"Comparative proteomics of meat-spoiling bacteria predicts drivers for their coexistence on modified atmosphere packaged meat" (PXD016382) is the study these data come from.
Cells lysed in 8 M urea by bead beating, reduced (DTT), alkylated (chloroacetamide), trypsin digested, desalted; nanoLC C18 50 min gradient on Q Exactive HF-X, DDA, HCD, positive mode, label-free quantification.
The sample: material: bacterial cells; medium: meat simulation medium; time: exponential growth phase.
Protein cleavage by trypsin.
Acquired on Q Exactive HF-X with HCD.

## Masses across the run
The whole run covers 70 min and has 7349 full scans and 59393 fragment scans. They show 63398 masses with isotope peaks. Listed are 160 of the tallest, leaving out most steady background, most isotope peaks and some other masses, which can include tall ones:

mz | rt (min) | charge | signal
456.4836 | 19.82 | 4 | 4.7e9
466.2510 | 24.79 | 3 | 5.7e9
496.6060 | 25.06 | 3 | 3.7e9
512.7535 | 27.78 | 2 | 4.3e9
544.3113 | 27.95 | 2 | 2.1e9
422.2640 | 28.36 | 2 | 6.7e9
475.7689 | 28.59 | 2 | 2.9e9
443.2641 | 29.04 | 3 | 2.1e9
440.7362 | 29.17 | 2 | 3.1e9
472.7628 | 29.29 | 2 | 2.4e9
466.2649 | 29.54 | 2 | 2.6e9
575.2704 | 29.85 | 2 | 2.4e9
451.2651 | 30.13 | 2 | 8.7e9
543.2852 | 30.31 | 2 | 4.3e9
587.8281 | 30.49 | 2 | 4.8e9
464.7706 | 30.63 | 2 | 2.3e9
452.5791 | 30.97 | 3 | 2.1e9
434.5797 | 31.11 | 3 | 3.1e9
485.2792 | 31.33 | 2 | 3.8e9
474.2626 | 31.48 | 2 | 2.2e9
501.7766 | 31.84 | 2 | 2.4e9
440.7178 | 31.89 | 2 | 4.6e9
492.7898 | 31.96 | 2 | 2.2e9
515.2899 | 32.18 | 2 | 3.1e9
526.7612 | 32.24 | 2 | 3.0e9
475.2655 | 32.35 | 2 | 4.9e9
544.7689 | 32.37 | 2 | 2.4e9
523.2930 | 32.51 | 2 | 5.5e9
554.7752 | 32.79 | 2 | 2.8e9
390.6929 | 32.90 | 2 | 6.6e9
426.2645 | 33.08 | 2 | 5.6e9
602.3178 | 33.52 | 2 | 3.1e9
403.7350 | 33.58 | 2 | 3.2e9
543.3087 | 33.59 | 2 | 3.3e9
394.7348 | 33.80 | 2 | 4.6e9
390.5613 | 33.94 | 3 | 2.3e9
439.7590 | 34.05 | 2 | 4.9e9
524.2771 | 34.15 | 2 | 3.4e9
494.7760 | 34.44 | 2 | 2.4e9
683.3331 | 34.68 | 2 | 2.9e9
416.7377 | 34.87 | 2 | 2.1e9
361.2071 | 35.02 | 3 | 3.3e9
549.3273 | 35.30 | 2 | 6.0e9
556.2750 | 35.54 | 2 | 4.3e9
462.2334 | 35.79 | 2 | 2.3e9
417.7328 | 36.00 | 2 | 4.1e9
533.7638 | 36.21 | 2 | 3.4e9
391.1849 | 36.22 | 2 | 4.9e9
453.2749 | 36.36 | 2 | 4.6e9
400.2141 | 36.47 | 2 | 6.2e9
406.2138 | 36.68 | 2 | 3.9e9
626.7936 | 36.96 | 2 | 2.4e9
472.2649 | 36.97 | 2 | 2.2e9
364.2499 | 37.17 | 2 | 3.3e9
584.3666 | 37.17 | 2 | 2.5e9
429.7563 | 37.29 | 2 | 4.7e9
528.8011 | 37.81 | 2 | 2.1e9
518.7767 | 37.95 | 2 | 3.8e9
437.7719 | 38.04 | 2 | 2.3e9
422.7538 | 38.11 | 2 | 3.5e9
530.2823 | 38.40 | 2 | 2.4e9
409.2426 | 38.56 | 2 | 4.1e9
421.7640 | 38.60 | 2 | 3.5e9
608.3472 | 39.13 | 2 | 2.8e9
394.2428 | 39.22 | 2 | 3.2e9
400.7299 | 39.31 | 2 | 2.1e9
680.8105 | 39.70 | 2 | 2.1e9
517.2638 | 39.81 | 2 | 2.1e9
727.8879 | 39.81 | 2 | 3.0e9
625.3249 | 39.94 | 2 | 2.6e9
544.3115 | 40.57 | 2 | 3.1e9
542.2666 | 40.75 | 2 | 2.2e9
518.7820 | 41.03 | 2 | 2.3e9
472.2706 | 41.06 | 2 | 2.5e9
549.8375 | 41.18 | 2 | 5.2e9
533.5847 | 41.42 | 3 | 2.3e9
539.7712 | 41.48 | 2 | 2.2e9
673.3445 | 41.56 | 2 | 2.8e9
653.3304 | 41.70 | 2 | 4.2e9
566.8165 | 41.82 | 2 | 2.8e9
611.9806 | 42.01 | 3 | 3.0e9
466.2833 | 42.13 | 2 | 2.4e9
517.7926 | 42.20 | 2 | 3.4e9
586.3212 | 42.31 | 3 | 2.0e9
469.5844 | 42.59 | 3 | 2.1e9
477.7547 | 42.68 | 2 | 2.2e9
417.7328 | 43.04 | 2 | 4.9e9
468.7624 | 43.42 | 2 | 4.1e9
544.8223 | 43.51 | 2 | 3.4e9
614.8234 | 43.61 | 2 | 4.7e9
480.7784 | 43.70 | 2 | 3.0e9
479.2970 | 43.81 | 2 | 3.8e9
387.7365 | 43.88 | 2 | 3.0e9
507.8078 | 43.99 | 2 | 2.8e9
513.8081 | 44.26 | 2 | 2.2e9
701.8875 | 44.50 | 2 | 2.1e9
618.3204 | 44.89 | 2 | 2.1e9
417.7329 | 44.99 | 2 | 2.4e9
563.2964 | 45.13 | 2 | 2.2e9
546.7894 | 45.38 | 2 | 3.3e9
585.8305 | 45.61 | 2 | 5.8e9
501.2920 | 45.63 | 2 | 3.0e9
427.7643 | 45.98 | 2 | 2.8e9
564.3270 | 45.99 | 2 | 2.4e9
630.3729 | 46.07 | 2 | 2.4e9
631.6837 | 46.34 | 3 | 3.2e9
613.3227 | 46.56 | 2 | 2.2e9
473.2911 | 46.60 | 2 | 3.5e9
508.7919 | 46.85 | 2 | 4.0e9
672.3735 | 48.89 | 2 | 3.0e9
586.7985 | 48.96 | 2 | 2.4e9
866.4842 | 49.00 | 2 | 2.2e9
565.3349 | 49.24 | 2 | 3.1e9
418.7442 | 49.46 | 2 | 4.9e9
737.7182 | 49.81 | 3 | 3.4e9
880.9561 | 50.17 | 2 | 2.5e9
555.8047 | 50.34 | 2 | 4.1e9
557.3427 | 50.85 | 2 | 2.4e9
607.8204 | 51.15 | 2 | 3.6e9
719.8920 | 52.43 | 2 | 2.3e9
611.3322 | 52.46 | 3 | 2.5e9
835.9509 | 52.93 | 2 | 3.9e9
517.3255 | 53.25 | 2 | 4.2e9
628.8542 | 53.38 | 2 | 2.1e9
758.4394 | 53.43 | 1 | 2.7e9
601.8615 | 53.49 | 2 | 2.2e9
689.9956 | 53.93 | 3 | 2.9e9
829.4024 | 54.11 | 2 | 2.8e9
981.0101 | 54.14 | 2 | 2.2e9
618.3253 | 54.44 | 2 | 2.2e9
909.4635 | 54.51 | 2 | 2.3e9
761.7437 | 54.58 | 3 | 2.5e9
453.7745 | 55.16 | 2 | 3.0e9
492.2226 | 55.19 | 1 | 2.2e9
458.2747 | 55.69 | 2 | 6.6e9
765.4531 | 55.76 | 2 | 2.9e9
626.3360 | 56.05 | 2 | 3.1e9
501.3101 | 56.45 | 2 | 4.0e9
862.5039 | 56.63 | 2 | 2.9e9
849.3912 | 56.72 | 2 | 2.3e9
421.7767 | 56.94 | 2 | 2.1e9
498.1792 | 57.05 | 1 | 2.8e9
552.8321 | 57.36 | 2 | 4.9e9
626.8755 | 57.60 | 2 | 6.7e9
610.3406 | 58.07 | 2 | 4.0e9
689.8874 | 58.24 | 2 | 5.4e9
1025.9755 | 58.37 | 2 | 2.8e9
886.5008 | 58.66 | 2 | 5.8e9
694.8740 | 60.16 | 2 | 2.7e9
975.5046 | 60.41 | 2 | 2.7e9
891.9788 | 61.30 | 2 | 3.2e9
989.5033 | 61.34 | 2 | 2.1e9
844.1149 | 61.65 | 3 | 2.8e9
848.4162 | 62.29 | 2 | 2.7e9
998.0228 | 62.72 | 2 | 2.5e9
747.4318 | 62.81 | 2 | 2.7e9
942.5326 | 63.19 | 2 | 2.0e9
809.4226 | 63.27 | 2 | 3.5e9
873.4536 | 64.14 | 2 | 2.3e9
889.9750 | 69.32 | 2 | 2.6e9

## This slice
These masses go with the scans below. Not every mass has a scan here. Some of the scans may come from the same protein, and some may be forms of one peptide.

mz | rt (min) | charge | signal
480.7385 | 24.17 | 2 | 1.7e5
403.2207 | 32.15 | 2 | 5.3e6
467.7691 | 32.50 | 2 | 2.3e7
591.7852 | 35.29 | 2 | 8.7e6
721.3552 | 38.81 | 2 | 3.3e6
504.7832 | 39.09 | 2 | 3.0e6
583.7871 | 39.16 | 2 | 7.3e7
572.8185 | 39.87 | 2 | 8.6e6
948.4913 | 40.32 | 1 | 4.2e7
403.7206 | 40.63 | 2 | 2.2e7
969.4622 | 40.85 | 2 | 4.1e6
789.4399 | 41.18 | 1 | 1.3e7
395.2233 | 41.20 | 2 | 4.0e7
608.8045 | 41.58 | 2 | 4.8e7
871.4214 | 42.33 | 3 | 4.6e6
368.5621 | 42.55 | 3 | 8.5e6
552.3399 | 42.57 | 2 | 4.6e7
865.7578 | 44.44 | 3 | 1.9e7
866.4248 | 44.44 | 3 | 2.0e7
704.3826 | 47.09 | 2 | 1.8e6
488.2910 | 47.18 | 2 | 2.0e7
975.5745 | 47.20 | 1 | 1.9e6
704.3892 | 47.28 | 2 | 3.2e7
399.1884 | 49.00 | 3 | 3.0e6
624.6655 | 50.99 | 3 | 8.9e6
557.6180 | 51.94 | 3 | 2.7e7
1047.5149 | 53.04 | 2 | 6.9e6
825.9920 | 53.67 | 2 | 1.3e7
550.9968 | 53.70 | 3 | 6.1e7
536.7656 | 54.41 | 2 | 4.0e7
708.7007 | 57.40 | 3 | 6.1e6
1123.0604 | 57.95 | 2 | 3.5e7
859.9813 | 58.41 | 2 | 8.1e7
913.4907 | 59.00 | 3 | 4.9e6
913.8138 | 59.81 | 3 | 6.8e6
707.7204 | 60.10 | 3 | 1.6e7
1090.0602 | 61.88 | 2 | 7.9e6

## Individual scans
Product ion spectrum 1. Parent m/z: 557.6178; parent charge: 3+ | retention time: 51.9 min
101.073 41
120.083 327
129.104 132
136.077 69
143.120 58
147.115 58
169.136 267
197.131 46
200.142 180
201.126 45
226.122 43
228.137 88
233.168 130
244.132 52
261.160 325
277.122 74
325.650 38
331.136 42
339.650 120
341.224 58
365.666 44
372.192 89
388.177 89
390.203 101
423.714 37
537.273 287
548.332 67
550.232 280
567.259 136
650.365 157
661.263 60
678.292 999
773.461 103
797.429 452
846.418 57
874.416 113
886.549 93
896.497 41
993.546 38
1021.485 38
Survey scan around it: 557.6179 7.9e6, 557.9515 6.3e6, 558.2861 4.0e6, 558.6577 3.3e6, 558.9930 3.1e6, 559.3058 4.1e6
Matched peaks: 101.073 = immonium Q | 120.083 = immonium F | 129.104 = y1-18 | 136.077 = immonium Y | 147.115 = y1 | 169.136 = internal PV-28 | 197.131 = internal PV | 226.122 = internal QP | 244.132 = y2-17 | 261.160 = y2 | 277.122 = internal FE | 331.136 = b5-17^2 | 339.650 = b5^2 | 372.192 = y3-18 | 388.177 = b6^2 | 390.203 = y3 | 537.273 = y4 | 550.232 = b4 | 650.365 = y5 | 661.263 = b5-17 | 678.292 = b5 | 797.429 = y6 | 846.418 = a7 | 874.416 = b7 | 896.497 = y7 | 993.546 = y8 | 1021.485 = b8
Hits: {"DRYDQPVFLFENK": "99%"}
Protein: Peptide chain release factor 3 (prfC, A0A9Q3XU33)

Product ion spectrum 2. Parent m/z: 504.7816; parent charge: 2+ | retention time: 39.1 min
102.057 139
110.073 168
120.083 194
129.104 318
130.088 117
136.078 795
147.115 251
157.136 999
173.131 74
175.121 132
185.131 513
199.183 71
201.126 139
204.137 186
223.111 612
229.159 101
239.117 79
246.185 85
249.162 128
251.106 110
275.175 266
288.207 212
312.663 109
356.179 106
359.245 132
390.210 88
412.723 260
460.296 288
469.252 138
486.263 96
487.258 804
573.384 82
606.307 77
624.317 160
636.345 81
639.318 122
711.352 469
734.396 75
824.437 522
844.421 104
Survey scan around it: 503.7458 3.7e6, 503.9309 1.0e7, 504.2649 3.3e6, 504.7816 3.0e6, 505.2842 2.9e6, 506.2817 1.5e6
Matched peaks: 110.073 = immonium H | 129.104 = y1-18 | 130.088 = y1-17 | 147.115 = y1 | 157.136 = a2 | 173.131 = internal IS-28 | 185.131 = b2 | 201.126 = internal IS | 204.137 = y2 | 275.175 = y3 | 312.663 = y6^2 | 356.179 = y7^2 | 412.723 = y8^2 | 487.258 = y5 | 606.307 = y6-18 | 624.317 = y6 | 711.352 = y7 | 734.396 = b7 | 824.437 = y8
Hits: {"AIISHPDAGK": "99%"}
Protein: Peptide chain release factor 3 (prfC, A0A9Q3XU33)

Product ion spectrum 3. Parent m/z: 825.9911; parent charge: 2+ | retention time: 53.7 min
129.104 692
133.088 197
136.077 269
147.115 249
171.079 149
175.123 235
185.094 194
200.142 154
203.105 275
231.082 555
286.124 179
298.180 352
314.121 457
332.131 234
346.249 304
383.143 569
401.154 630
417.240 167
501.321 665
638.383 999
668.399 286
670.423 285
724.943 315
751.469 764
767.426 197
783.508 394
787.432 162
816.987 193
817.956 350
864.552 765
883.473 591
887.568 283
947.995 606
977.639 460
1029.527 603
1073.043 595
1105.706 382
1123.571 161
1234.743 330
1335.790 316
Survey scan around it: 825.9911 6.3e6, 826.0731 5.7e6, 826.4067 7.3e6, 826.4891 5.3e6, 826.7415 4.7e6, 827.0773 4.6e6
Matched peaks: 175.123 = y1 | 185.094 = b2-18 | 203.105 = b2 | 298.180 = b3-18 | 417.240 = b4 | 501.321 = y5 | 638.383 = y6 | 668.399 = y12^2 | 724.943 = y13^2 | 751.469 = y7 | 787.432 = b7 | 816.987 = parent-18^2 | 864.552 = y8 | 977.639 = y9 | 1105.706 = y10 | 1234.743 = y11 | 1335.790 = y12
Hits: {"TTLTEQLLLHGGVIR": "99%"}
Protein: Peptide chain release factor 3 (prfC, A0A9Q3XU33)

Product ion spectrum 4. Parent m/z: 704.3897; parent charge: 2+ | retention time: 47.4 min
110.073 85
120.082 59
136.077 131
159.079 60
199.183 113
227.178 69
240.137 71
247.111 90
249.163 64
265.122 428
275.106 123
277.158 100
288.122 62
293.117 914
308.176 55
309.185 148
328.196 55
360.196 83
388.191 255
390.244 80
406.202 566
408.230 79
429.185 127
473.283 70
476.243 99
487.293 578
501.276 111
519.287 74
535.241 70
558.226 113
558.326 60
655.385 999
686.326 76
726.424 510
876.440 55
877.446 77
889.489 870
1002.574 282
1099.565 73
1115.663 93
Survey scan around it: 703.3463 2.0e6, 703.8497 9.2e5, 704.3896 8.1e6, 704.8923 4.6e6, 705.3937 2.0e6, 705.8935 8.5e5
Matched peaks: 136.077 = immonium Y | 199.183 = internal LI-28 | 227.178 = internal LI | 240.137 = internal APA | 249.163 = internal YL-28 | 265.122 = a2 | 275.106 = b2-18 | 277.158 = internal YL | 293.117 = b2 | 328.196 = y7^2 | 388.191 = b3-18 | 390.244 = y4 | 406.202 = b3 | 408.230 = internal PAPAA | 487.293 = y5 | 501.276 = b4-18 | 519.287 = b4 | 558.326 = y6 | 655.385 = y7 | 726.424 = y8 | 889.489 = y9 | 1002.574 = y10 | 1115.663 = y11
Hits: {"EYLIYAPAPAATK": "99%"}
Protein: Peptide chain release factor 3 (prfC, A0A9Q3XU33)

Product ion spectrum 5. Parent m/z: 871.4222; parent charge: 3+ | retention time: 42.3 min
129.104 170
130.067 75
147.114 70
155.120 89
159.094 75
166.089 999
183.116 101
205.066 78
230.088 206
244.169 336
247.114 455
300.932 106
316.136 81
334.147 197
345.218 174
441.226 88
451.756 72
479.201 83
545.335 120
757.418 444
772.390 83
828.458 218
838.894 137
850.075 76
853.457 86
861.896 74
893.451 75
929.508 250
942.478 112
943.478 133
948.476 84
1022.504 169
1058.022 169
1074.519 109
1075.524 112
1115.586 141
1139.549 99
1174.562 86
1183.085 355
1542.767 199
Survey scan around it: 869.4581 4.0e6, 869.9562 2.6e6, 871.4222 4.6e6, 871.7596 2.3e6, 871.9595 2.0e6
Matched peaks: 129.104 = y1-18 | 147.114 = y1 | 159.094 = immonium W | 183.116 = b2-64 | 244.169 = y2 | 247.114 = b2 | 316.136 = b3-18 | 334.147 = b3 | 345.218 = y3 | 479.201 = b4-18 | 545.335 = y5 | 757.418 = y7 | 828.458 = y8 | 929.508 = y9 | 948.476 = y17-17^2 | 1022.504 = y18^2 | 1058.022 = y19^2 | 1115.586 = y10 | 1139.549 = y20^2 | 1174.562 = y21-17^2 | 1183.085 = y21^2 | 1542.767 = y14
Hits: {"VM[Oxidation]SYAMQNKPNTDWTAPDTVTPK at M+1": "99%"}
Protein: Multimodular transpeptidase-transglycosylase / Penicillin-binding protein 1A/1B (PBP1) (C122C_1838, A0ABP2B1I1)

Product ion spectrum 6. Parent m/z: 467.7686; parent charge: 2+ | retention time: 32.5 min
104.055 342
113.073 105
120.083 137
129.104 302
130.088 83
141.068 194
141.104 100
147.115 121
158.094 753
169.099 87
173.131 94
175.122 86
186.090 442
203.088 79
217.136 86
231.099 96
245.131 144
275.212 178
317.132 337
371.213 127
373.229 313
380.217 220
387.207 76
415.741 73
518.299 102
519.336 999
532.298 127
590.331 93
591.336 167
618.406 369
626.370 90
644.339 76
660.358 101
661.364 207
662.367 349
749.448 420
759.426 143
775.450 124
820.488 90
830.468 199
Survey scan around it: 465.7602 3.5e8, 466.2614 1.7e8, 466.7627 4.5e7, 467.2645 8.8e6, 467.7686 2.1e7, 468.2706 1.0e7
Matched peaks: 104.055 = immonium M | 120.083 = immonium F | 129.104 = y1-18 | 130.088 = y1-17 | 147.115 = y1 | 158.094 = a2 | 186.090 = b2 | 203.088 = internal AM | 217.136 = internal PF-28 | 245.131 = internal PF | 275.212 = y2 | 317.132 = b3 | 373.229 = internal PFK | 519.336 = y4 | 618.406 = y5 | 749.448 = y6 | 820.488 = y7
Hits: {"NAMVPFKK": "99%"}
Protein: Peptide chain release factor 3 (prfC, A0A9Q3XU33)

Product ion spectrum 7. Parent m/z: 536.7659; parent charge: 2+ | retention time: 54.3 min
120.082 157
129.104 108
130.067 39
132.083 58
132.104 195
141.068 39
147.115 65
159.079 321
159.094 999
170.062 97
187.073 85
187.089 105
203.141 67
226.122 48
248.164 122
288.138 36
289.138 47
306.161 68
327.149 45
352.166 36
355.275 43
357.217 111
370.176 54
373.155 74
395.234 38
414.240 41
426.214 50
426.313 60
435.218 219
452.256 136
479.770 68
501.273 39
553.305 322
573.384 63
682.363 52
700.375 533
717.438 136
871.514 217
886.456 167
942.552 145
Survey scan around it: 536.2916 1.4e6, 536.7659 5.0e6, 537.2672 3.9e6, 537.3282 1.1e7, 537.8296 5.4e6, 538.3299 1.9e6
Matched peaks: 120.082 = immonium F | 129.104 = y1-18 | 147.115 = y1 | 159.079 = a2 | 159.094 = immonium W | 187.073 = b2 | 248.164 = y2 | 373.155 = b3 | 395.234 = y3 | 435.218 = y7-17^2 | 452.256 = y4 | 553.305 = y5 | 682.363 = y6-18 | 700.375 = y6 | 886.456 = y7
Hits: {"DAWFTGFTK": "99%"}
Protein: Multimodular transpeptidase-transglycosylase / Penicillin-binding protein 1A/1B (PBP1) (C122C_1838, A0ABP2B1I1)

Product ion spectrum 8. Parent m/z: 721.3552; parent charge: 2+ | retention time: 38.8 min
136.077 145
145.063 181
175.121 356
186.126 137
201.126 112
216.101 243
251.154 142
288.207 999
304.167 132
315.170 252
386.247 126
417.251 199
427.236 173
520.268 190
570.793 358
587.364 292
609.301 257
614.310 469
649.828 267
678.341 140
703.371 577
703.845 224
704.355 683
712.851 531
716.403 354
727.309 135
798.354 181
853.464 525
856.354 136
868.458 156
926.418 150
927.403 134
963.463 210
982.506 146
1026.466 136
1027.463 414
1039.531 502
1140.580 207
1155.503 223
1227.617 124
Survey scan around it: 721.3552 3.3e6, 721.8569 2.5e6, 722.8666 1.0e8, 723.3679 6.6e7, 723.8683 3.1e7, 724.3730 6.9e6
Matched peaks: 175.121 = y1 | 201.126 = b2 | 304.167 = y2 | 315.170 = b3 | 798.354 = y6 | 926.418 = y7 | 963.463 = y8-64 | 1027.463 = y8
Hits: {"LSNVTQFM[Oxidation]AEER at M+1": "90%"}
Protein: Peptide chain release factor 3 (prfC, A0A9Q3XU33)

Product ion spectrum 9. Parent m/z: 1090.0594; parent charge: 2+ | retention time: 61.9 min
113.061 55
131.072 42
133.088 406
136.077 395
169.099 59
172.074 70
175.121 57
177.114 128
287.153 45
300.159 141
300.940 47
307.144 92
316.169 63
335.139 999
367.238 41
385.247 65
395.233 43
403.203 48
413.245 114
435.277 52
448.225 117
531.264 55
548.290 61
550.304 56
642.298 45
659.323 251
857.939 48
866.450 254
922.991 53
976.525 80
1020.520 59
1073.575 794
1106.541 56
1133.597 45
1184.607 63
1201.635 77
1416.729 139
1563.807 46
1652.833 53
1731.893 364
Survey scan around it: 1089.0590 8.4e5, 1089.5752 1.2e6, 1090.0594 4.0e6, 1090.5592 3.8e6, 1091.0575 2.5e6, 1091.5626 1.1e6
Matched peaks: 136.077 = immonium Y | 169.099 = internal PA | 172.074 = b2 | 175.121 = y1 | 307.144 = a3 | 316.169 = internal PAF | 335.139 = b3 | 403.203 = internal PAFS | 435.277 = y3 | 448.225 = b4 | 531.264 = internal PAFSQ | 550.304 = y4 | 659.323 = internal PAFSQQ | 857.939 = y15-17^2 | 866.450 = y15^2 | 922.991 = y16^2 | 976.525 = y8 | 1073.575 = y9 | 1106.541 = b10 | 1184.607 = y10-17 | 1201.635 = y10 | 1416.729 = y12 | 1563.807 = y13 | 1731.893 = y15
Hits: {"NGYIPAFSQQPPTLDDIFR": "99%"}
Protein: ABC transporter ATP-binding protein (KIJ07_03330, A0ABS7V2U9)

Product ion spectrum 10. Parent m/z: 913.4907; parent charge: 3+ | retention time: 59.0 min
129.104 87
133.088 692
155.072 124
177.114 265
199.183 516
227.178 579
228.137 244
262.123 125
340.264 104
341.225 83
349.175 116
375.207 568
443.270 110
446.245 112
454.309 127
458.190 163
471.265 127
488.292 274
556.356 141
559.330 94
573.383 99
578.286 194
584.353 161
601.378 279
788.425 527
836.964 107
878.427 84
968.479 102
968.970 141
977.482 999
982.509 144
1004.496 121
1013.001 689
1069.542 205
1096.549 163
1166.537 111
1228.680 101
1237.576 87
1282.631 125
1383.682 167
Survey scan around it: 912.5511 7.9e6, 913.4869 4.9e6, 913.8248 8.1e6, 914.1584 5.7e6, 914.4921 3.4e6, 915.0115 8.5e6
Matched peaks: 129.104 = y1-18 | 199.183 = a2 | 227.178 = b2 | 228.137 = internal LN | 262.123 = internal NF | 340.264 = b3 | 341.225 = internal ILN | 349.175 = y3 | 375.207 = internal LNF | 446.245 = internal NFIA | 454.309 = b4 | 458.190 = internal PTSGD | 488.292 = internal ILNF | 573.383 = a5 | 578.286 = y5 | 584.353 = b5-17 | 601.378 = b5 | 788.425 = y7 | 878.427 = y16^2 | 968.479 = y18-18^2 | 968.970 = y18-17^2 | 977.482 = y18^2 | 982.509 = y9 | 1004.496 = y19-17^2 | 1013.001 = y19^2 | 1069.542 = y20^2 | 1096.549 = y10 | 1282.631 = y11 | 1383.682 = y12
Hits: {"LILNFIAPTSGDITWNGHPITQSDK": "99%"}
Protein: ABC transporter ATP-binding protein (KIJ07_03330, A0ABS7V2U9)

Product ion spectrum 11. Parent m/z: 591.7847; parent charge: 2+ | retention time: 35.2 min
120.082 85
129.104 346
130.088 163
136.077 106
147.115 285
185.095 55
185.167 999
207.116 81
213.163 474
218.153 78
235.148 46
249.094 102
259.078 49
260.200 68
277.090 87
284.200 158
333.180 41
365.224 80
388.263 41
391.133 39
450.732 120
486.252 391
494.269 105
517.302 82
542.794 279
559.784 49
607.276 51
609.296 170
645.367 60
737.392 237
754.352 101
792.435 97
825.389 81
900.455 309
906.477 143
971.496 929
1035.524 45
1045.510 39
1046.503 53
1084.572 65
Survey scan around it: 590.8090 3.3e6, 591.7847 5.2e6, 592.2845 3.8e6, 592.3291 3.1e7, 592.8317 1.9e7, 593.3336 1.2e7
Matched peaks: 120.082 = immonium F | 129.104 = y1-18 | 130.088 = y1-17 | 147.115 = y1 | 249.094 = a2 | 259.078 = b2-18 | 260.200 = y2 | 277.090 = b2 | 388.263 = y3 | 391.133 = b3 | 517.302 = y4 | 559.784 = parent-64^2 | 645.367 = y5 | 792.435 = y6 | 906.477 = y7 | 1035.524 = y8
Hits: {"M[Oxidation]ENFQEQLK": "99%"}
Protein: Peptide chain release factor 3 (prfC, A0A9Q3XU33)
Apparently also in the isolation window: VIAYKDEFAK (2+), giving 213.163 = b2 | 218.153 = y2 | 284.200 = b3 | 365.224 = y3 | 494.269 = y4 | 609.296 = y5 | 737.392 = y6 | 900.455 = y7 | 971.496 = y8

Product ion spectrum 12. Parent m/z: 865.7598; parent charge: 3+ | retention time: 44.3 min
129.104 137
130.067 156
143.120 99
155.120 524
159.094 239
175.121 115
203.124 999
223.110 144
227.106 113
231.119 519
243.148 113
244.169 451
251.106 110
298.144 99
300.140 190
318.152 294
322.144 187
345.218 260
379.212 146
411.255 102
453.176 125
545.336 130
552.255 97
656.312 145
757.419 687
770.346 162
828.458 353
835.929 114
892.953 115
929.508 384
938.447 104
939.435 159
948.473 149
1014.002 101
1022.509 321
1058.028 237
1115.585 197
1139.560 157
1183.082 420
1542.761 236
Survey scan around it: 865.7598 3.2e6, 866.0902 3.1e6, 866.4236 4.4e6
Matched peaks: 129.104 = y1-18 | 159.094 = immonium W | 203.124 = a2 | 223.110 = internal SY-28 | 231.119 = b2 | 243.148 = internal NK | 244.169 = y2 | 251.106 = internal SY | 300.140 = b3-18 | 318.152 = b3 | 322.144 = internal SYA | 345.218 = y3 | 379.212 = y7^2 | 545.336 = y5 | 552.255 = b5 | 757.419 = y7 | 828.458 = y8 | 835.929 = y15^2 | 892.953 = y16^2 | 929.508 = y9 | 948.473 = y17-17^2 | 1014.002 = y18-17^2 | 1022.509 = y18^2 | 1058.028 = y19^2 | 1115.585 = y10 | 1139.560 = y20^2 | 1183.082 = y21^2 | 1542.761 = y14
Hits: {"VMSYAMQNKPNTDWTAPDTVTPK": "99%"}
Protein: Multimodular transpeptidase-transglycosylase / Penicillin-binding protein 1A/1B (PBP1) (C122C_1838, A0ABP2B1I1)

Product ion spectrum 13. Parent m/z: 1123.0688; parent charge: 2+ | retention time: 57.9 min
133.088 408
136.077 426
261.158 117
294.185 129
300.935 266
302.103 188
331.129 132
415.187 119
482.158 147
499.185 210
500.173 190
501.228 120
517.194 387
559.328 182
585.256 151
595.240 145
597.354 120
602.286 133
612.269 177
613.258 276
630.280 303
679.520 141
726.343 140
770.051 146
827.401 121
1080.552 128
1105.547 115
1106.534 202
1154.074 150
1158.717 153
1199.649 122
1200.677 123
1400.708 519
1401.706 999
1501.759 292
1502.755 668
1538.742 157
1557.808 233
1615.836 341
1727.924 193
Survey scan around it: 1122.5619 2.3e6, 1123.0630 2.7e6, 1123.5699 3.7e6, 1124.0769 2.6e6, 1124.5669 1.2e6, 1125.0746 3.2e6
Matched peaks: 294.185 = y2 | 302.103 = internal DGE | 331.129 = b3 | 415.187 = internal DGEI | 499.185 = b5-18 | 500.173 = b5-17 | 517.194 = b5 | 602.286 = a6 | 612.269 = b6-18 | 613.258 = b6-17 | 630.280 = b6 | 726.343 = b7-17 | 1400.708 = y12 | 1401.706 = y12 isotope | 1501.759 = y13 | 1502.755 = y13 isotope | 1727.924 = y15
Hits: {"TNDGEIITPDQSQFTGFVFK at M+1": "90%"}
Protein: Peptide chain release factor 3 (prfC, A0A9Q3XU33)

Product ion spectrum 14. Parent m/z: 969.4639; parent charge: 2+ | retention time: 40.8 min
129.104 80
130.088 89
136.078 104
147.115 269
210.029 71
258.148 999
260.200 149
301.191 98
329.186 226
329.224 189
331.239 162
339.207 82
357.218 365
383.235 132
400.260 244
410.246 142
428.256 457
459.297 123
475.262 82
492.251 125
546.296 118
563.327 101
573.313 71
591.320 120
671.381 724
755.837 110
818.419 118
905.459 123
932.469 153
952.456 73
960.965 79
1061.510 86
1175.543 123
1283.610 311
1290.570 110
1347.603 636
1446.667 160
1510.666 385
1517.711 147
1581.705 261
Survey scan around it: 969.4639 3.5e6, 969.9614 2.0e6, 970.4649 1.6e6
Matched peaks: 129.104 = y1-18 | 130.088 = y1-17 | 136.078 = immonium Y | 147.115 = y1 | 258.148 = b3 | 260.200 = y2 | 329.224 = a4 | 331.239 = y3 | 339.207 = b4-18 | 357.218 = b4 | 400.260 = a5 | 410.246 = b5-18 | 428.256 = b5 | 459.297 = y4 | 563.327 = a6 | 573.313 = b6-18 | 591.320 = b6 | 671.381 = y6 | 755.837 = y13^2 | 818.419 = y7 | 932.469 = y8 | 1061.510 = y9 | 1175.543 = y10 | 1283.610 = y12-64 | 1290.570 = y11 | 1347.603 = y12 | 1446.667 = y13-64 | 1510.666 = y13 | 1517.711 = y14-64 | 1581.705 = y14
Hits: {"SGLVAYGDNENM[Oxidation]PDQAIK": "99%"}
Protein: Multimodular transpeptidase-transglycosylase / Penicillin-binding protein 1A/1B (PBP1) (C122C_1838, A0ABP2B1I1)

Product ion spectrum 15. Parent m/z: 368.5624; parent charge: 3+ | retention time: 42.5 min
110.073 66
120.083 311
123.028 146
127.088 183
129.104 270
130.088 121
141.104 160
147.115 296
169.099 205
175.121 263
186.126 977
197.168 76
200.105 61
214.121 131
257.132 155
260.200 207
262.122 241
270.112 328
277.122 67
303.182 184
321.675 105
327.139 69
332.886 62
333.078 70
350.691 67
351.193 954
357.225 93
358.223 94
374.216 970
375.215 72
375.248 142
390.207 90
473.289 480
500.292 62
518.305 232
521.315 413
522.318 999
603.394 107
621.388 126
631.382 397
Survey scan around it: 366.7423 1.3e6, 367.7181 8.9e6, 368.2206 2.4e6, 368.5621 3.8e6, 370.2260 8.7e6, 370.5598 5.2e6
Matched peaks: 120.083 = immonium F | 175.121 = y1 | 186.126 = b3-18^2 | 303.182 = y2 | 357.225 = b6-17^2 | 374.216 = y3 | 390.207 = internal LFE | 473.289 = y4 | 500.292 = b4-18 | 518.305 = b4 | 603.394 = a5 | 631.382 = b5
Hits: {"KLFEIVAQR": "99%"}
Protein: Peptide chain release factor 3 (prfC, A0A9Q3XU33)

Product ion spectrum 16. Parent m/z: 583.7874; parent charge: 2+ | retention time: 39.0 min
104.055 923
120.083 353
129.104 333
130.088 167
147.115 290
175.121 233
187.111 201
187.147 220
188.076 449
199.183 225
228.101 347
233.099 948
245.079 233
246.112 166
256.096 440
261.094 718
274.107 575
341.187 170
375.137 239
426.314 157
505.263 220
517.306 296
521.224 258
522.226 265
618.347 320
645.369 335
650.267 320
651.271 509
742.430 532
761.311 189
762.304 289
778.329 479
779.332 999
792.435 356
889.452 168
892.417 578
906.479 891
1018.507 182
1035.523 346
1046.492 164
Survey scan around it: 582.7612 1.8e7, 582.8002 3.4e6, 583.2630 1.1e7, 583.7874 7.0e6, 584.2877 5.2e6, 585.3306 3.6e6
Against scan 11, this peptide measures about 15.99 Da lighter. The peaks in common include scan 11's y1, y4, y5, y6, y7 and y8. Moved by the same mass: that scan's b2 to 261.094, b3 to 375.137.
Matched peaks: 104.055 = immonium M | 120.083 = immonium F | 129.104 = y1-18 | 130.088 = y1-17 | 147.115 = y1 | 233.099 = a2 | 261.094 = b2 | 375.137 = b3 | 517.306 = y4 | 645.369 = y5 | 650.267 = b5 | 792.435 = y6 | 889.452 = y7-17 | 906.479 = y7 | 1035.523 = y8
Hits: {"MENFQEQLK": "99%"}
Protein: Peptide chain release factor 3 (prfC, A0A9Q3XU33)

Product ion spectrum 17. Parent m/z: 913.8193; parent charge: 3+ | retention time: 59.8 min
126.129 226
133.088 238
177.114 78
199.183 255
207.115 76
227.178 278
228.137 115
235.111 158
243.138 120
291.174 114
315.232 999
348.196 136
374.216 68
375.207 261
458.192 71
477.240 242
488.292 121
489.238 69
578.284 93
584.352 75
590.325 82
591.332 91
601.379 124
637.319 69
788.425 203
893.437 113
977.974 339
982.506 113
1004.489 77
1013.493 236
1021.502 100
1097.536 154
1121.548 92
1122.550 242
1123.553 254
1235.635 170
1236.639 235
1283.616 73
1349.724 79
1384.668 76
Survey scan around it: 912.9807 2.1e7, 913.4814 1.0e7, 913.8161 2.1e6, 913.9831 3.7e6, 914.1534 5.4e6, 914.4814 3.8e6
Relative to scan 10, the neutral mass is about 0.99 Da heavier. Shared peaks include scan 10's b2, b5, y5, y7 and y9. Shifted by that mass, divided by the ion's charge: that scan's y10 to 1097.536, y11 to 1283.616, y12 to 1384.668, y18^2 to 977.974, y19^2 to 1013.493.
Matched peaks: 199.183 = a2 | 227.178 = b2 | 375.207 = internal LNF | 458.192 = internal PTSGD | 477.240 = y4 | 488.292 = internal ILNF | 578.284 = y5 | 584.352 = b5-17 | 601.379 = b5 | 788.425 = y7 | 977.974 = y18^2 | 982.506 = y9 | 1004.489 = y19-18^2 | 1013.493 = y19^2 | 1097.536 = y10 | 1283.616 = y11 | 1384.668 = y12
Hits: {"LILNFIAPTSGDITWN[Deamidated]GHPITQSDK": "90%"}
Protein: ABC transporter ATP-binding protein (KIJ07_03330, A0ABS7V2U9)

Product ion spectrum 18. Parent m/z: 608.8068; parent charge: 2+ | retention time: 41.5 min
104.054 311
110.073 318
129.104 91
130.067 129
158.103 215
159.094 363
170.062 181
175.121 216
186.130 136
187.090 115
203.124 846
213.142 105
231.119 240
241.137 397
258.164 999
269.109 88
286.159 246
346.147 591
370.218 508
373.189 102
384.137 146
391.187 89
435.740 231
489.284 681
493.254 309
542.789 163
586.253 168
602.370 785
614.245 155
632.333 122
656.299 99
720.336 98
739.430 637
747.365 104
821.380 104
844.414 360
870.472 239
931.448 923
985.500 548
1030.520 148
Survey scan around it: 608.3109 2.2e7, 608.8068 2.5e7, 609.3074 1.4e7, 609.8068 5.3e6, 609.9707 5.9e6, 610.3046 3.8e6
Matched peaks: 129.104 = y1-18 | 159.094 = immonium W | 258.164 = a2 | 286.159 = b2 | 373.189 = b3 | 391.187 = y3 | 632.333 = y5 | 747.365 = y6 | 844.414 = y7 | 931.448 = y8 | 1030.520 = y9
Hits: {"WVSPDQLDEK": "95%"}
Protein: Peptide chain release factor 3 (prfC, A0A9Q3XU33)
Apparently also in the isolation window: MVDMHISNLR (2+), giving 175.121 = y1 | 231.119 = b2 | 346.147 = b3 | 489.284 = y4 | 602.370 = y5 | 739.430 = y6 | 870.472 = y7 | 985.500 = y8

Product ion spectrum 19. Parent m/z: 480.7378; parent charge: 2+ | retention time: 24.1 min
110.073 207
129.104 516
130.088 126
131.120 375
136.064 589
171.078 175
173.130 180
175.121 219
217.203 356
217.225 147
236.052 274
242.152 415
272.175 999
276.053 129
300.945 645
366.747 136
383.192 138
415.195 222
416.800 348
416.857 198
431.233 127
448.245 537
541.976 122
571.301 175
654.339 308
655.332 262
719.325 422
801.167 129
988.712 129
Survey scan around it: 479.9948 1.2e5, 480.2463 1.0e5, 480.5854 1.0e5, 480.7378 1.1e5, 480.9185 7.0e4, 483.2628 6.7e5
Matched peaks: 175.121 = y1 | 242.152 = b2 | 272.175 = y2 | 719.325 = y6
Hits: {"IQANM[Oxidation]DPR": "90%"}
Protein: Peptide chain release factor 3 (prfC, A0A9Q3XU33)

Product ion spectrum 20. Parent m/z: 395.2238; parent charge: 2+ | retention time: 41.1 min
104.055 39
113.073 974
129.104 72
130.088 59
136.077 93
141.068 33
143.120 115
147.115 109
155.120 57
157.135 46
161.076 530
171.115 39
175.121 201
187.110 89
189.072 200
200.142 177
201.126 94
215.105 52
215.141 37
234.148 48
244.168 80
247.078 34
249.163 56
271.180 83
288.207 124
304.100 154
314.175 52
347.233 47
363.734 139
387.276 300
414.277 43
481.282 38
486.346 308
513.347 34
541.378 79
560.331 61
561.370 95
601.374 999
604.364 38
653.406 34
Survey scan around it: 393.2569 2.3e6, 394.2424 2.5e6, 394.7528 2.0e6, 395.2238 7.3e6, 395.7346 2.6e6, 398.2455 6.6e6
Matched peaks: 104.055 = immonium M | 161.076 = a2 | 175.121 = y1 | 187.110 = internal DV-28 | 189.072 = b2 | 215.105 = internal DV | 247.078 = internal MD | 271.180 = y2-17 | 288.207 = y2 | 304.100 = b3 | 314.175 = internal DVV | 387.276 = y3 | 486.346 = y4 | 601.374 = y5
Hits: {"GMDVVLR": "99%"}
Protein: Peptide chain release factor 3 (prfC, A0A9Q3XU33)

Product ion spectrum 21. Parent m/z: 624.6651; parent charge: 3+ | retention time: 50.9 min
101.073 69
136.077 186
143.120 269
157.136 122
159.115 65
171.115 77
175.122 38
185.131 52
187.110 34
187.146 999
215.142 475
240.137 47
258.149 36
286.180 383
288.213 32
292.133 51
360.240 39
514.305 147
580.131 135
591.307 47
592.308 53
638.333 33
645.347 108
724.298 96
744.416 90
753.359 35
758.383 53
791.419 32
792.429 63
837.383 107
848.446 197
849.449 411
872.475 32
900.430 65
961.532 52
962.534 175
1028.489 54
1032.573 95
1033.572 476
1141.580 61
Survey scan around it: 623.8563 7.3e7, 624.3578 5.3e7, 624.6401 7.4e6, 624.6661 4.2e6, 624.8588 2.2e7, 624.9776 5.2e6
Matched peaks: 101.073 = immonium Q | 136.077 = immonium Y | 143.120 = a2 | 171.115 = b2 | 175.122 = y1 | 240.137 = b3-18 | 258.149 = b3 | 360.240 = y3 | 638.333 = y5 | 753.359 = y6 | 758.383 = y13^2 | 900.430 = y7 | 1028.489 = y8 | 1141.580 = y9
Hits: {"GISVTSSVLQFDYDGKR": "99%"}
Protein: Peptide chain release factor 3 (prfC, A0A9Q3XU33)
Apparently also in the isolation window: TIAIGSISDELK (2+), giving 215.142 = b2 | 286.180 = b3 | 591.307 = y5 | 791.419 = y7 | 848.446 = y8 | 961.532 = y9 | 1032.573 = y10

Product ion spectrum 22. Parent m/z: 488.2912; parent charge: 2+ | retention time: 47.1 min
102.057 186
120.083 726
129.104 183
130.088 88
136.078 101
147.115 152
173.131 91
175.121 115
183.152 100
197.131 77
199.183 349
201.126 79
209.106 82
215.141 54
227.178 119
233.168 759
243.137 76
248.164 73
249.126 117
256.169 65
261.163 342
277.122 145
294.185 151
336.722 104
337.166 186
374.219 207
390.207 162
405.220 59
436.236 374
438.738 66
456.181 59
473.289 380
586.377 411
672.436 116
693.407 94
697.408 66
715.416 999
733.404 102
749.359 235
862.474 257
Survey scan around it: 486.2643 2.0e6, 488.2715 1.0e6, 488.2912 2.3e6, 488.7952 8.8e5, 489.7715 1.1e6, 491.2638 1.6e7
Compared with scan 15, this peptide measures about 128.10 Da lighter. The peaks in common include scan 15's y1, y3 and y4. Moved by the same mass: scan 15's b4 to 390.207 (b3 here).
Matched peaks: 102.057 = immonium E | 120.083 = immonium F | 175.121 = y1 | 215.141 = internal EI-28 | 233.168 = a2 | 243.137 = internal EI | 249.126 = internal FE-28 | 261.163 = b2 | 277.122 = internal FE | 374.219 = y3 | 390.207 = b3 | 473.289 = y4 | 586.377 = y5 | 697.408 = y6-18 | 715.416 = y6
Hits: {"LFEIVAQR": "99%"}
Protein: Peptide chain release factor 3 (prfC, A0A9Q3XU33)

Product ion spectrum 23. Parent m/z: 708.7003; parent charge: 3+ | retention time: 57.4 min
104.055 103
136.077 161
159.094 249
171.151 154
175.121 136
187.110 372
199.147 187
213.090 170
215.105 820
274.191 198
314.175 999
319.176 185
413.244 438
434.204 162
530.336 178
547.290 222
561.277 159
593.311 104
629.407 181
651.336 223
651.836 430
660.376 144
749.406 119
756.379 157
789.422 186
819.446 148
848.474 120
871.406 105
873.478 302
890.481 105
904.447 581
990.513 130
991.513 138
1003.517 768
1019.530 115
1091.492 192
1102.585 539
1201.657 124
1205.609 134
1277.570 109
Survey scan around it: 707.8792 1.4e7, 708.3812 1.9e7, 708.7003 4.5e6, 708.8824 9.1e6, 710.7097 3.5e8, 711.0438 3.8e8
Matched peaks: 104.055 = immonium M | 175.121 = y1 | 530.336 = y4 | 629.407 = y5 | 651.336 = y17^3 | 819.446 = b8 | 873.478 = y7 | 890.481 = b9 | 1019.530 = b10
Hits: {"ATAHPEIVAETMDEVELLR": "90%"}
Protein: Peptide chain release factor 3 (prfC, A0A9Q3XU33)
Apparently also in the isolation window: DVVVVDEIIDSGR (2+), giving 215.105 = b2 | 314.175 = b3 | 319.176 = y3 | 413.244 = b4 | 434.204 = y4 | 547.290 = y5 | 660.376 = y6 | 789.422 = y7 | 904.447 = y8 | 1003.517 = y9 | 1102.585 = y10 | 1201.657 = y11

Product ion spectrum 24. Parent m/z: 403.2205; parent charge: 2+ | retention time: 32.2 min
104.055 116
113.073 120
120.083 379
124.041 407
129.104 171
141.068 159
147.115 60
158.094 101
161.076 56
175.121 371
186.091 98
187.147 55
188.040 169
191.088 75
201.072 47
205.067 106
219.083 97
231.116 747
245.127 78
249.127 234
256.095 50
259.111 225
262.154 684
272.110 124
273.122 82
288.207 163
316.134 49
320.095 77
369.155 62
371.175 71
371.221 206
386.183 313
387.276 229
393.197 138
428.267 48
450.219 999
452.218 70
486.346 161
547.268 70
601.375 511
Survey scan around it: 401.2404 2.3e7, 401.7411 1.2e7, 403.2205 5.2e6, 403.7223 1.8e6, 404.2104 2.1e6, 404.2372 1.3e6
Compared with scan 20, the neutral mass is about 15.99 Da heavier. Shared peaks include scan 20's y1, y2, y3, y4 and y5. Moved by the same mass: scan 20's b2 to 205.067, b3 to 320.095.
Matched peaks: 104.055 = immonium M | 141.068 = b2-64 | 158.094 = y1-17 | 175.121 = y1 | 205.067 = b2 | 256.095 = b3-64 | 288.207 = y2 | 320.095 = b3 | 371.221 = parent-64^2 | 387.276 = y3 | 486.346 = y4 | 601.375 = y5
Hits: {"GM[Oxidation]DVVLR": "99%"}
Protein: Peptide chain release factor 3 (prfC, A0A9Q3XU33)

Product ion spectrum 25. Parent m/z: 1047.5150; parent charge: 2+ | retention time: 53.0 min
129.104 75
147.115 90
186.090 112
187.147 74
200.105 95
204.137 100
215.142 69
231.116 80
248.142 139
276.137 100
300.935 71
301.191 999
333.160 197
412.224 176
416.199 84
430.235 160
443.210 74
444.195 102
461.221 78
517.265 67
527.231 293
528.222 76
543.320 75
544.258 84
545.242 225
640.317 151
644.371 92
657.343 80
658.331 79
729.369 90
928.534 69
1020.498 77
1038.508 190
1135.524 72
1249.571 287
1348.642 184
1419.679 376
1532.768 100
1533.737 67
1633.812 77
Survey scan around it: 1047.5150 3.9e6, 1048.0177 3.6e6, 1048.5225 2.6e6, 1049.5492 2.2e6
Matched peaks: 129.104 = y1-18 | 147.115 = y1 | 186.090 = internal GQ | 187.147 = internal TI-28 | 204.137 = y2 | 215.142 = internal TI | 248.142 = a2 | 276.137 = b2 | 301.191 = y3 | 333.160 = b3 | 412.224 = y4-18 | 430.235 = y4 | 443.210 = b4-18 | 444.195 = b4-17 | 461.221 = b4 | 543.320 = y5 | 544.258 = b5-18 | 545.242 = b5-17 | 644.371 = y6 | 657.343 = b6-18 | 658.331 = b6-17 | 729.369 = b7-17 | 1020.498 = y9 | 1038.508 = parent-18^2 | 1135.524 = y10 | 1249.571 = y11 | 1348.642 = y12 | 1419.679 = y13 | 1532.768 = y14 | 1633.812 = y15
Hits: {"QFGQTIAVNDMNMTLEPGK": "99%"}
Protein: ABC transporter ATP-binding protein (KIJ07_03330, A0ABS7V2U9)

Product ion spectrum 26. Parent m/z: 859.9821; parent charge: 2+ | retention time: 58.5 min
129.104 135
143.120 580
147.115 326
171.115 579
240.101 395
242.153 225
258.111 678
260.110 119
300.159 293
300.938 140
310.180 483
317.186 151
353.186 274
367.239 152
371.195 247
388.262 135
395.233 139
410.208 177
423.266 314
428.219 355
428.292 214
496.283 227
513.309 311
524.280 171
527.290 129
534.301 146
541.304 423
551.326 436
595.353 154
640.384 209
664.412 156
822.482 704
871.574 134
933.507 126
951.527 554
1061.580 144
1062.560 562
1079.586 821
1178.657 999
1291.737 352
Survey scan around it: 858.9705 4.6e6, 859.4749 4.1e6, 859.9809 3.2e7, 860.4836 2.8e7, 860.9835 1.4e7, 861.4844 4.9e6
Matched peaks: 129.104 = y1-18 | 143.120 = a2 | 147.115 = y1 | 171.115 = b2 | 240.101 = internal EQ-18 | 242.153 = internal QL | 258.111 = internal EQ | 300.159 = b3 | 310.180 = y2 | 353.186 = internal IEQ-18 | 371.195 = internal IEQ | 410.208 = b4-18 | 423.266 = y3 | 428.219 = b4 | 513.309 = a5 | 524.280 = b5-17 | 534.301 = y4-17 | 541.304 = b5 | 551.326 = y4 | 664.412 = y5 | 822.482 = y7 | 933.507 = y8-18 | 951.527 = y8 | 1061.580 = y9-18 | 1062.560 = y9-17 | 1079.586 = y9 | 1178.657 = y10 | 1291.737 = y11
Hits: {"GIEQLVQEGTIQLYK": "99%"}
Protein: Peptide chain release factor 3 (prfC, A0A9Q3XU33)

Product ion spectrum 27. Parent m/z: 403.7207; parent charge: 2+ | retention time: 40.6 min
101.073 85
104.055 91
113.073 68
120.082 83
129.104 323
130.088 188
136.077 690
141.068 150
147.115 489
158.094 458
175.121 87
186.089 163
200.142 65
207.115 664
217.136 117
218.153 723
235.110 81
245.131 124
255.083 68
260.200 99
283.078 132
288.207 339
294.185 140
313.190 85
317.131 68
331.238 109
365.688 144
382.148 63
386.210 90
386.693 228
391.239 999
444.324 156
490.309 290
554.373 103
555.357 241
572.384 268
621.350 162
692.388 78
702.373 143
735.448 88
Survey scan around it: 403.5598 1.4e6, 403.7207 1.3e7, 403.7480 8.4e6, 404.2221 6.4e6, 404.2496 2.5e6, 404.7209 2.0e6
Compared with scan 6, the neutral mass is about 128.10 Da lighter. Shared peaks include scan 6's b2, b3 and y1. Moved by the same mass: that scan's y4 to 391.239 (y3 here), y5 to 490.309 (y4 here), y6 to 621.350 (y5 here), y7 to 692.388 (y6 here).
Matched peaks: 104.055 = immonium M | 120.082 = immonium F | 129.104 = y1-18 | 130.088 = y1-17 | 147.115 = y1 | 158.094 = a2 | 186.089 = b2 | 294.185 = y2 | 317.131 = b3 | 391.239 = y3 | 490.309 = y4 | 621.350 = y5 | 692.388 = y6
Hits: {"NAMVPFK": "99%"}
Protein: Peptide chain release factor 3 (prfC, A0A9Q3XU33)
Apparently also in the isolation window: AYQLALK (2+), giving 235.110 = b2 | 260.200 = y2 | 331.238 = y3 | 444.324 = y4 | 572.384 = y5 | 735.448 = y6

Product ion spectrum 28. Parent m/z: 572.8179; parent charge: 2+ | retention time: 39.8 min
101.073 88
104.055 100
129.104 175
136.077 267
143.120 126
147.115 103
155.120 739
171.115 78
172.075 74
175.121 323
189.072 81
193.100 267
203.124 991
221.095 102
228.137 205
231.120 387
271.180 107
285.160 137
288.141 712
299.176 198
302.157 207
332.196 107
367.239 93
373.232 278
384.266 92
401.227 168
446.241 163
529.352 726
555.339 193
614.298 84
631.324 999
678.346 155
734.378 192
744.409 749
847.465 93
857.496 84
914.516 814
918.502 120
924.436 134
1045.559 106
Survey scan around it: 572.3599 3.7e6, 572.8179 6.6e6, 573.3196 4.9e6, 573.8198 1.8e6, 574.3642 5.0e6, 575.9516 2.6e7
Matched peaks: 101.073 = immonium Q | 104.055 = immonium M | 129.104 = y1-18 | 143.120 = internal GL-28 | 147.115 = y1 | 171.115 = internal GL | 172.075 = internal NG | 189.072 = internal MG | 203.124 = a2 | 231.120 = b2 | 288.141 = b3 | 302.157 = internal MGL | 332.196 = y4 | 373.232 = a4 | 401.227 = b4 | 446.241 = y5 | 614.298 = y7-17 | 631.324 = y7 | 744.409 = y8 | 857.496 = y9 | 914.516 = y10 | 1045.559 = y11
Hits: {"VMGLIGQNGAGK": "99%"}
Protein: ABC transporter ATP-binding protein (KIJ07_03330, A0ABS7V2U9)
Apparently also in the isolation window: LNAIDGITSNK (2+), giving 228.137 = b2 | 299.176 = b3 | 734.378 = y7 | 847.465 = y8 | 918.502 = y9

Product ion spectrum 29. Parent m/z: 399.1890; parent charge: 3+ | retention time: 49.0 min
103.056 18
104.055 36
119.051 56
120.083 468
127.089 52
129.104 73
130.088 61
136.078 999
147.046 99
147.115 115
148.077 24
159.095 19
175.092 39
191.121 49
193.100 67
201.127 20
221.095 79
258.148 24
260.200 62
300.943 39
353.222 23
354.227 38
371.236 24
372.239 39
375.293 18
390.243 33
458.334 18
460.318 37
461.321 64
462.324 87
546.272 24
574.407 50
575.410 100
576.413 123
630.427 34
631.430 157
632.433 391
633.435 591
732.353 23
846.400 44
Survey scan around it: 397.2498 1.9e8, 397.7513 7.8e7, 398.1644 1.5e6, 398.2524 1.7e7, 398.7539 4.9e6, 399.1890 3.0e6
Matched peaks: 104.055 = immonium M | 120.083 = immonium F | 130.088 = y1-17 | 147.115 = y1 | 159.095 = immonium W | 191.121 = a2 | 546.272 = y4 | 732.353 = y5 | 846.400 = y6
Hits: {"FAMNWFHDK": "99%"}
Protein: Peptide chain release factor 3 (prfC, A0A9Q3XU33)

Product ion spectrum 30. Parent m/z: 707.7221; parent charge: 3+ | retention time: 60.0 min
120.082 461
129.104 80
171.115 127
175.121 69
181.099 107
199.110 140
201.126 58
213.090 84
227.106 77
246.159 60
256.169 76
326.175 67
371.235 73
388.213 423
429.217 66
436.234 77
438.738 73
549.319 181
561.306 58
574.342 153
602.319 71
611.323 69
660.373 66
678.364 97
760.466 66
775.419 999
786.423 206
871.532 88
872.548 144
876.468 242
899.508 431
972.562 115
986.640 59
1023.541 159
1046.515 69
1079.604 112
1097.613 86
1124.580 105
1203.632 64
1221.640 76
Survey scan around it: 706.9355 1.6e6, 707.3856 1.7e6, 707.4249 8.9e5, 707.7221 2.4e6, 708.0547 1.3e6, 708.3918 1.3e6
Matched peaks: 120.082 = immonium F | 171.115 = internal AV | 175.121 = y1 | 181.099 = internal PT-18 | 199.110 = internal PT | 213.090 = internal PD | 227.106 = internal PE | 326.175 = internal PDL | 388.213 = y6^2 | 436.234 = y3 | 438.738 = y7^2 | 549.319 = y4 | 574.342 = b5 | 602.319 = y10-18^2 | 611.323 = y10^2 | 678.364 = y5 | 775.419 = y6 | 786.423 = b7 | 876.468 = y7 | 899.508 = b8 | 1023.541 = y8 | 1079.604 = b10-18 | 1097.613 = b10 | 1124.580 = y9 | 1203.632 = y10-18 | 1221.640 = y10
Hits: {"KAVQFPDLPTFTPELFNR at M+1": "99%"}
Protein: Peptide chain release factor 3 (prfC, A0A9Q3XU33)

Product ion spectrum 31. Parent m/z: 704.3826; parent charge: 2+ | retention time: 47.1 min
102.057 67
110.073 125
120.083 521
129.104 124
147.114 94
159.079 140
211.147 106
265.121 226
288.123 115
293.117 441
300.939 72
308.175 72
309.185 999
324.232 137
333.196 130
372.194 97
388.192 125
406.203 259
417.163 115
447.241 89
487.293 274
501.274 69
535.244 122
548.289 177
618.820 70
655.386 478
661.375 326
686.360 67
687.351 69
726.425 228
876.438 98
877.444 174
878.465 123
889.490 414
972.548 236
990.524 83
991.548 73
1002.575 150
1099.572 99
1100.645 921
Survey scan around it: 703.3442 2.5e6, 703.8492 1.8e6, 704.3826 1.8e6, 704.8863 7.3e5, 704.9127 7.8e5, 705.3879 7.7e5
Same precursor as scan 4 and at about the same time. Recurring here: scan 4's b2, b3, y5, y7, y8, y9 and y10.
Matched peaks: 102.057 = a1 | 129.104 = y1-18 | 147.114 = y1 | 265.121 = a2 | 293.117 = b2 | 388.192 = b3-18 | 406.203 = b3 | 487.293 = y5 | 501.274 = b4-18 | 655.386 = y7 | 726.425 = y8 | 889.490 = y9 | 1002.575 = y10
Hits: {"EYLIYAPAPAATK": "90%"}
Protein: Peptide chain release factor 3 (prfC, A0A9Q3XU33)

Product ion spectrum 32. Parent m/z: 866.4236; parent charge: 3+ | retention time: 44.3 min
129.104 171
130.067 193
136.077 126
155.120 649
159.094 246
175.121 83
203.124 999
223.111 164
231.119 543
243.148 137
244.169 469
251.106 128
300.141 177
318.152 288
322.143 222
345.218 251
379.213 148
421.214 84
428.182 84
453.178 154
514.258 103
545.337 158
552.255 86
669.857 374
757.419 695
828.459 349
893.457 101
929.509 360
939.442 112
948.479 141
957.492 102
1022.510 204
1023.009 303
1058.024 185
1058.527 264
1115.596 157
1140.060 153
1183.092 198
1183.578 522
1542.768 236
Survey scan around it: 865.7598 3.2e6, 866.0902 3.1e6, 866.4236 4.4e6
Matched peaks: 129.104 = y1-18 | 136.077 = immonium Y | 159.094 = immonium W | 203.124 = a2 | 223.111 = internal SY-28 | 231.119 = b2 | 244.169 = y2 | 251.106 = internal SY | 300.141 = b3-18 | 318.152 = b3 | 322.143 = internal SYA | 345.218 = y3 | 379.213 = y7^2 | 428.182 = internal PNTD | 514.258 = internal PDTVT | 545.337 = y5 | 552.255 = b5 | 757.419 = y7 | 828.459 = y8 | 929.509 = y9 | 948.479 = y17-18^2 | 1023.009 = y18^2 | 1058.527 = y19^2 | 1115.596 = y10 | 1140.060 = y20^2 | 1183.578 = y21^2 | 1542.768 = y14
Hits: {"VMSYAMQN[Deamidated]KPNTDWTAPDTVTPK at M+1": "55%", "VMSYAMQNKPNTDWTAPDTVTPK at M+2": "25%"}
A deamidated peptide is hard to tell from a heavier isotope of the unmodified one.
Protein: Multimodular transpeptidase-transglycosylase / Penicillin-binding protein 1A/1B (PBP1) (C122C_1838, A0ABP2B1I1), if the peptide is right

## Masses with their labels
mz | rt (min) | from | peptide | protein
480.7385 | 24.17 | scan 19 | IQANM[Oxidation]DPR | prfC
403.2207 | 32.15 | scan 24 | GM[Oxidation]DVVLR | prfC
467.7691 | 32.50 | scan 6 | NAMVPFKK | prfC
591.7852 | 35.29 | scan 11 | M[Oxidation]ENFQEQLK | prfC
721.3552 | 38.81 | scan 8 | LSNVTQFM[Oxidation]AEER at M+1 | prfC
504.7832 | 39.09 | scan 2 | AIISHPDAGK | prfC
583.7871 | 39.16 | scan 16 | MENFQEQLK | prfC
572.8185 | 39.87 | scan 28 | VMGLIGQNGAGK | ABC transporter ATP-binding protein (A0ABS7V2U9)
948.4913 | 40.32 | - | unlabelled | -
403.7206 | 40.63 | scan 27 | NAMVPFK | prfC
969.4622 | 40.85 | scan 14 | SGLVAYGDNENM[Oxidation]PDQAIK | Multimodular transpeptidase-transglycosylase / Penicillin-binding protein 1A/1B (PBP1) (A0ABP2B1I1)
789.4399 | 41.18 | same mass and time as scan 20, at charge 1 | GMDVVLR | prfC
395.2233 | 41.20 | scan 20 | GMDVVLR | prfC
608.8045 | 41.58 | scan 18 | WVSPDQLDEK | prfC
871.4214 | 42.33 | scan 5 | VM[Oxidation]SYAMQNKPNTDWTAPDTVTPK at M+1 | Multimodular transpeptidase-transglycosylase / Penicillin-binding protein 1A/1B (PBP1) (A0ABP2B1I1)
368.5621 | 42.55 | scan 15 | KLFEIVAQR | prfC
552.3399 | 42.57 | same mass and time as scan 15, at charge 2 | KLFEIVAQR | prfC
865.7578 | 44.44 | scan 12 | VMSYAMQNKPNTDWTAPDTVTPK | Multimodular transpeptidase-transglycosylase / Penicillin-binding protein 1A/1B (PBP1) (A0ABP2B1I1)
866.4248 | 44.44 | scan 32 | VMSYAMQN[Deamidated]KPNTDWTAPDTVTPK at M+1 (uncertain) | Multimodular transpeptidase-transglycosylase / Penicillin-binding protein 1A/1B (PBP1) (A0ABP2B1I1), if the peptide is right
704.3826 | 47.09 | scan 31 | EYLIYAPAPAATK | prfC
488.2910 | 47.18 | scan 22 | LFEIVAQR | prfC
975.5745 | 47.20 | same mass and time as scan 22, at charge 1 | LFEIVAQR | prfC
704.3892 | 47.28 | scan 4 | EYLIYAPAPAATK | prfC
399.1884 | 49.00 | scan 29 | FAMNWFHDK | prfC
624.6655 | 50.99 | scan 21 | GISVTSSVLQFDYDGKR | prfC
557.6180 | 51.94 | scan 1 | DRYDQPVFLFENK | prfC
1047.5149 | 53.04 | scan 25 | QFGQTIAVNDMNMTLEPGK | ABC transporter ATP-binding protein (A0ABS7V2U9)
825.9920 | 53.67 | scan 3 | TTLTEQLLLHGGVIR | prfC
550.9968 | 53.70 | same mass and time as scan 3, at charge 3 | TTLTEQLLLHGGVIR | prfC
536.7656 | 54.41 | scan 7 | DAWFTGFTK | Multimodular transpeptidase-transglycosylase / Penicillin-binding protein 1A/1B (PBP1) (A0ABP2B1I1)
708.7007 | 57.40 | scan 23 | ATAHPEIVAETMDEVELLR | prfC
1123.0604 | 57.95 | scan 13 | TNDGEIITPDQSQFTGFVFK at M+1 | prfC
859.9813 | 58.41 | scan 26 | GIEQLVQEGTIQLYK | prfC
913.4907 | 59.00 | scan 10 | LILNFIAPTSGDITWNGHPITQSDK | ABC transporter ATP-binding protein (A0ABS7V2U9)
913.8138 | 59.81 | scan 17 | LILNFIAPTSGDITWN[Deamidated]GHPITQSDK | ABC transporter ATP-binding protein (A0ABS7V2U9)
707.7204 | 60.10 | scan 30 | KAVQFPDLPTFTPELFNR at M+1 | prfC
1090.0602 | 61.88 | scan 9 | NGYIPAFSQQPPTLDDIFR | ABC transporter ATP-binding protein (A0ABS7V2U9)

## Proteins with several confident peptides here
- Scans 1, 2, 3, 4, 6, 8, 11, 13, 15, 16, 18, 19, 20, 21, 22, 23, 24, 26, 27, 29, 30 and 31: 19 peptides of Peptide chain release factor 3 (prfC, A0A9Q3XU33). These scans cover residues 1-9, 15-39, 65-81, 123-131, 186-212, 248-288, 306-312, 320-331, 362-379, 394-408, 452-461 and 472-493 of its 503 residues.
- Scans 5, 7, 12 and 14: 3 peptides of Multimodular transpeptidase-transglycosylase / Penicillin-binding protein 1A/1B (PBP1) (C122C_1838, A0ABP2B1I1). These scans cover residues 590-616 and 649-671 of its 722 residues. Scan 32 may belong here too.
- Scans 9, 10, 17, 25 and 28: 4 peptides of ABC transporter ATP-binding protein (KIJ07_03330, A0ABS7V2U9). These scans cover residues 10-40, 46-70 and 272-290 of its 296 residues.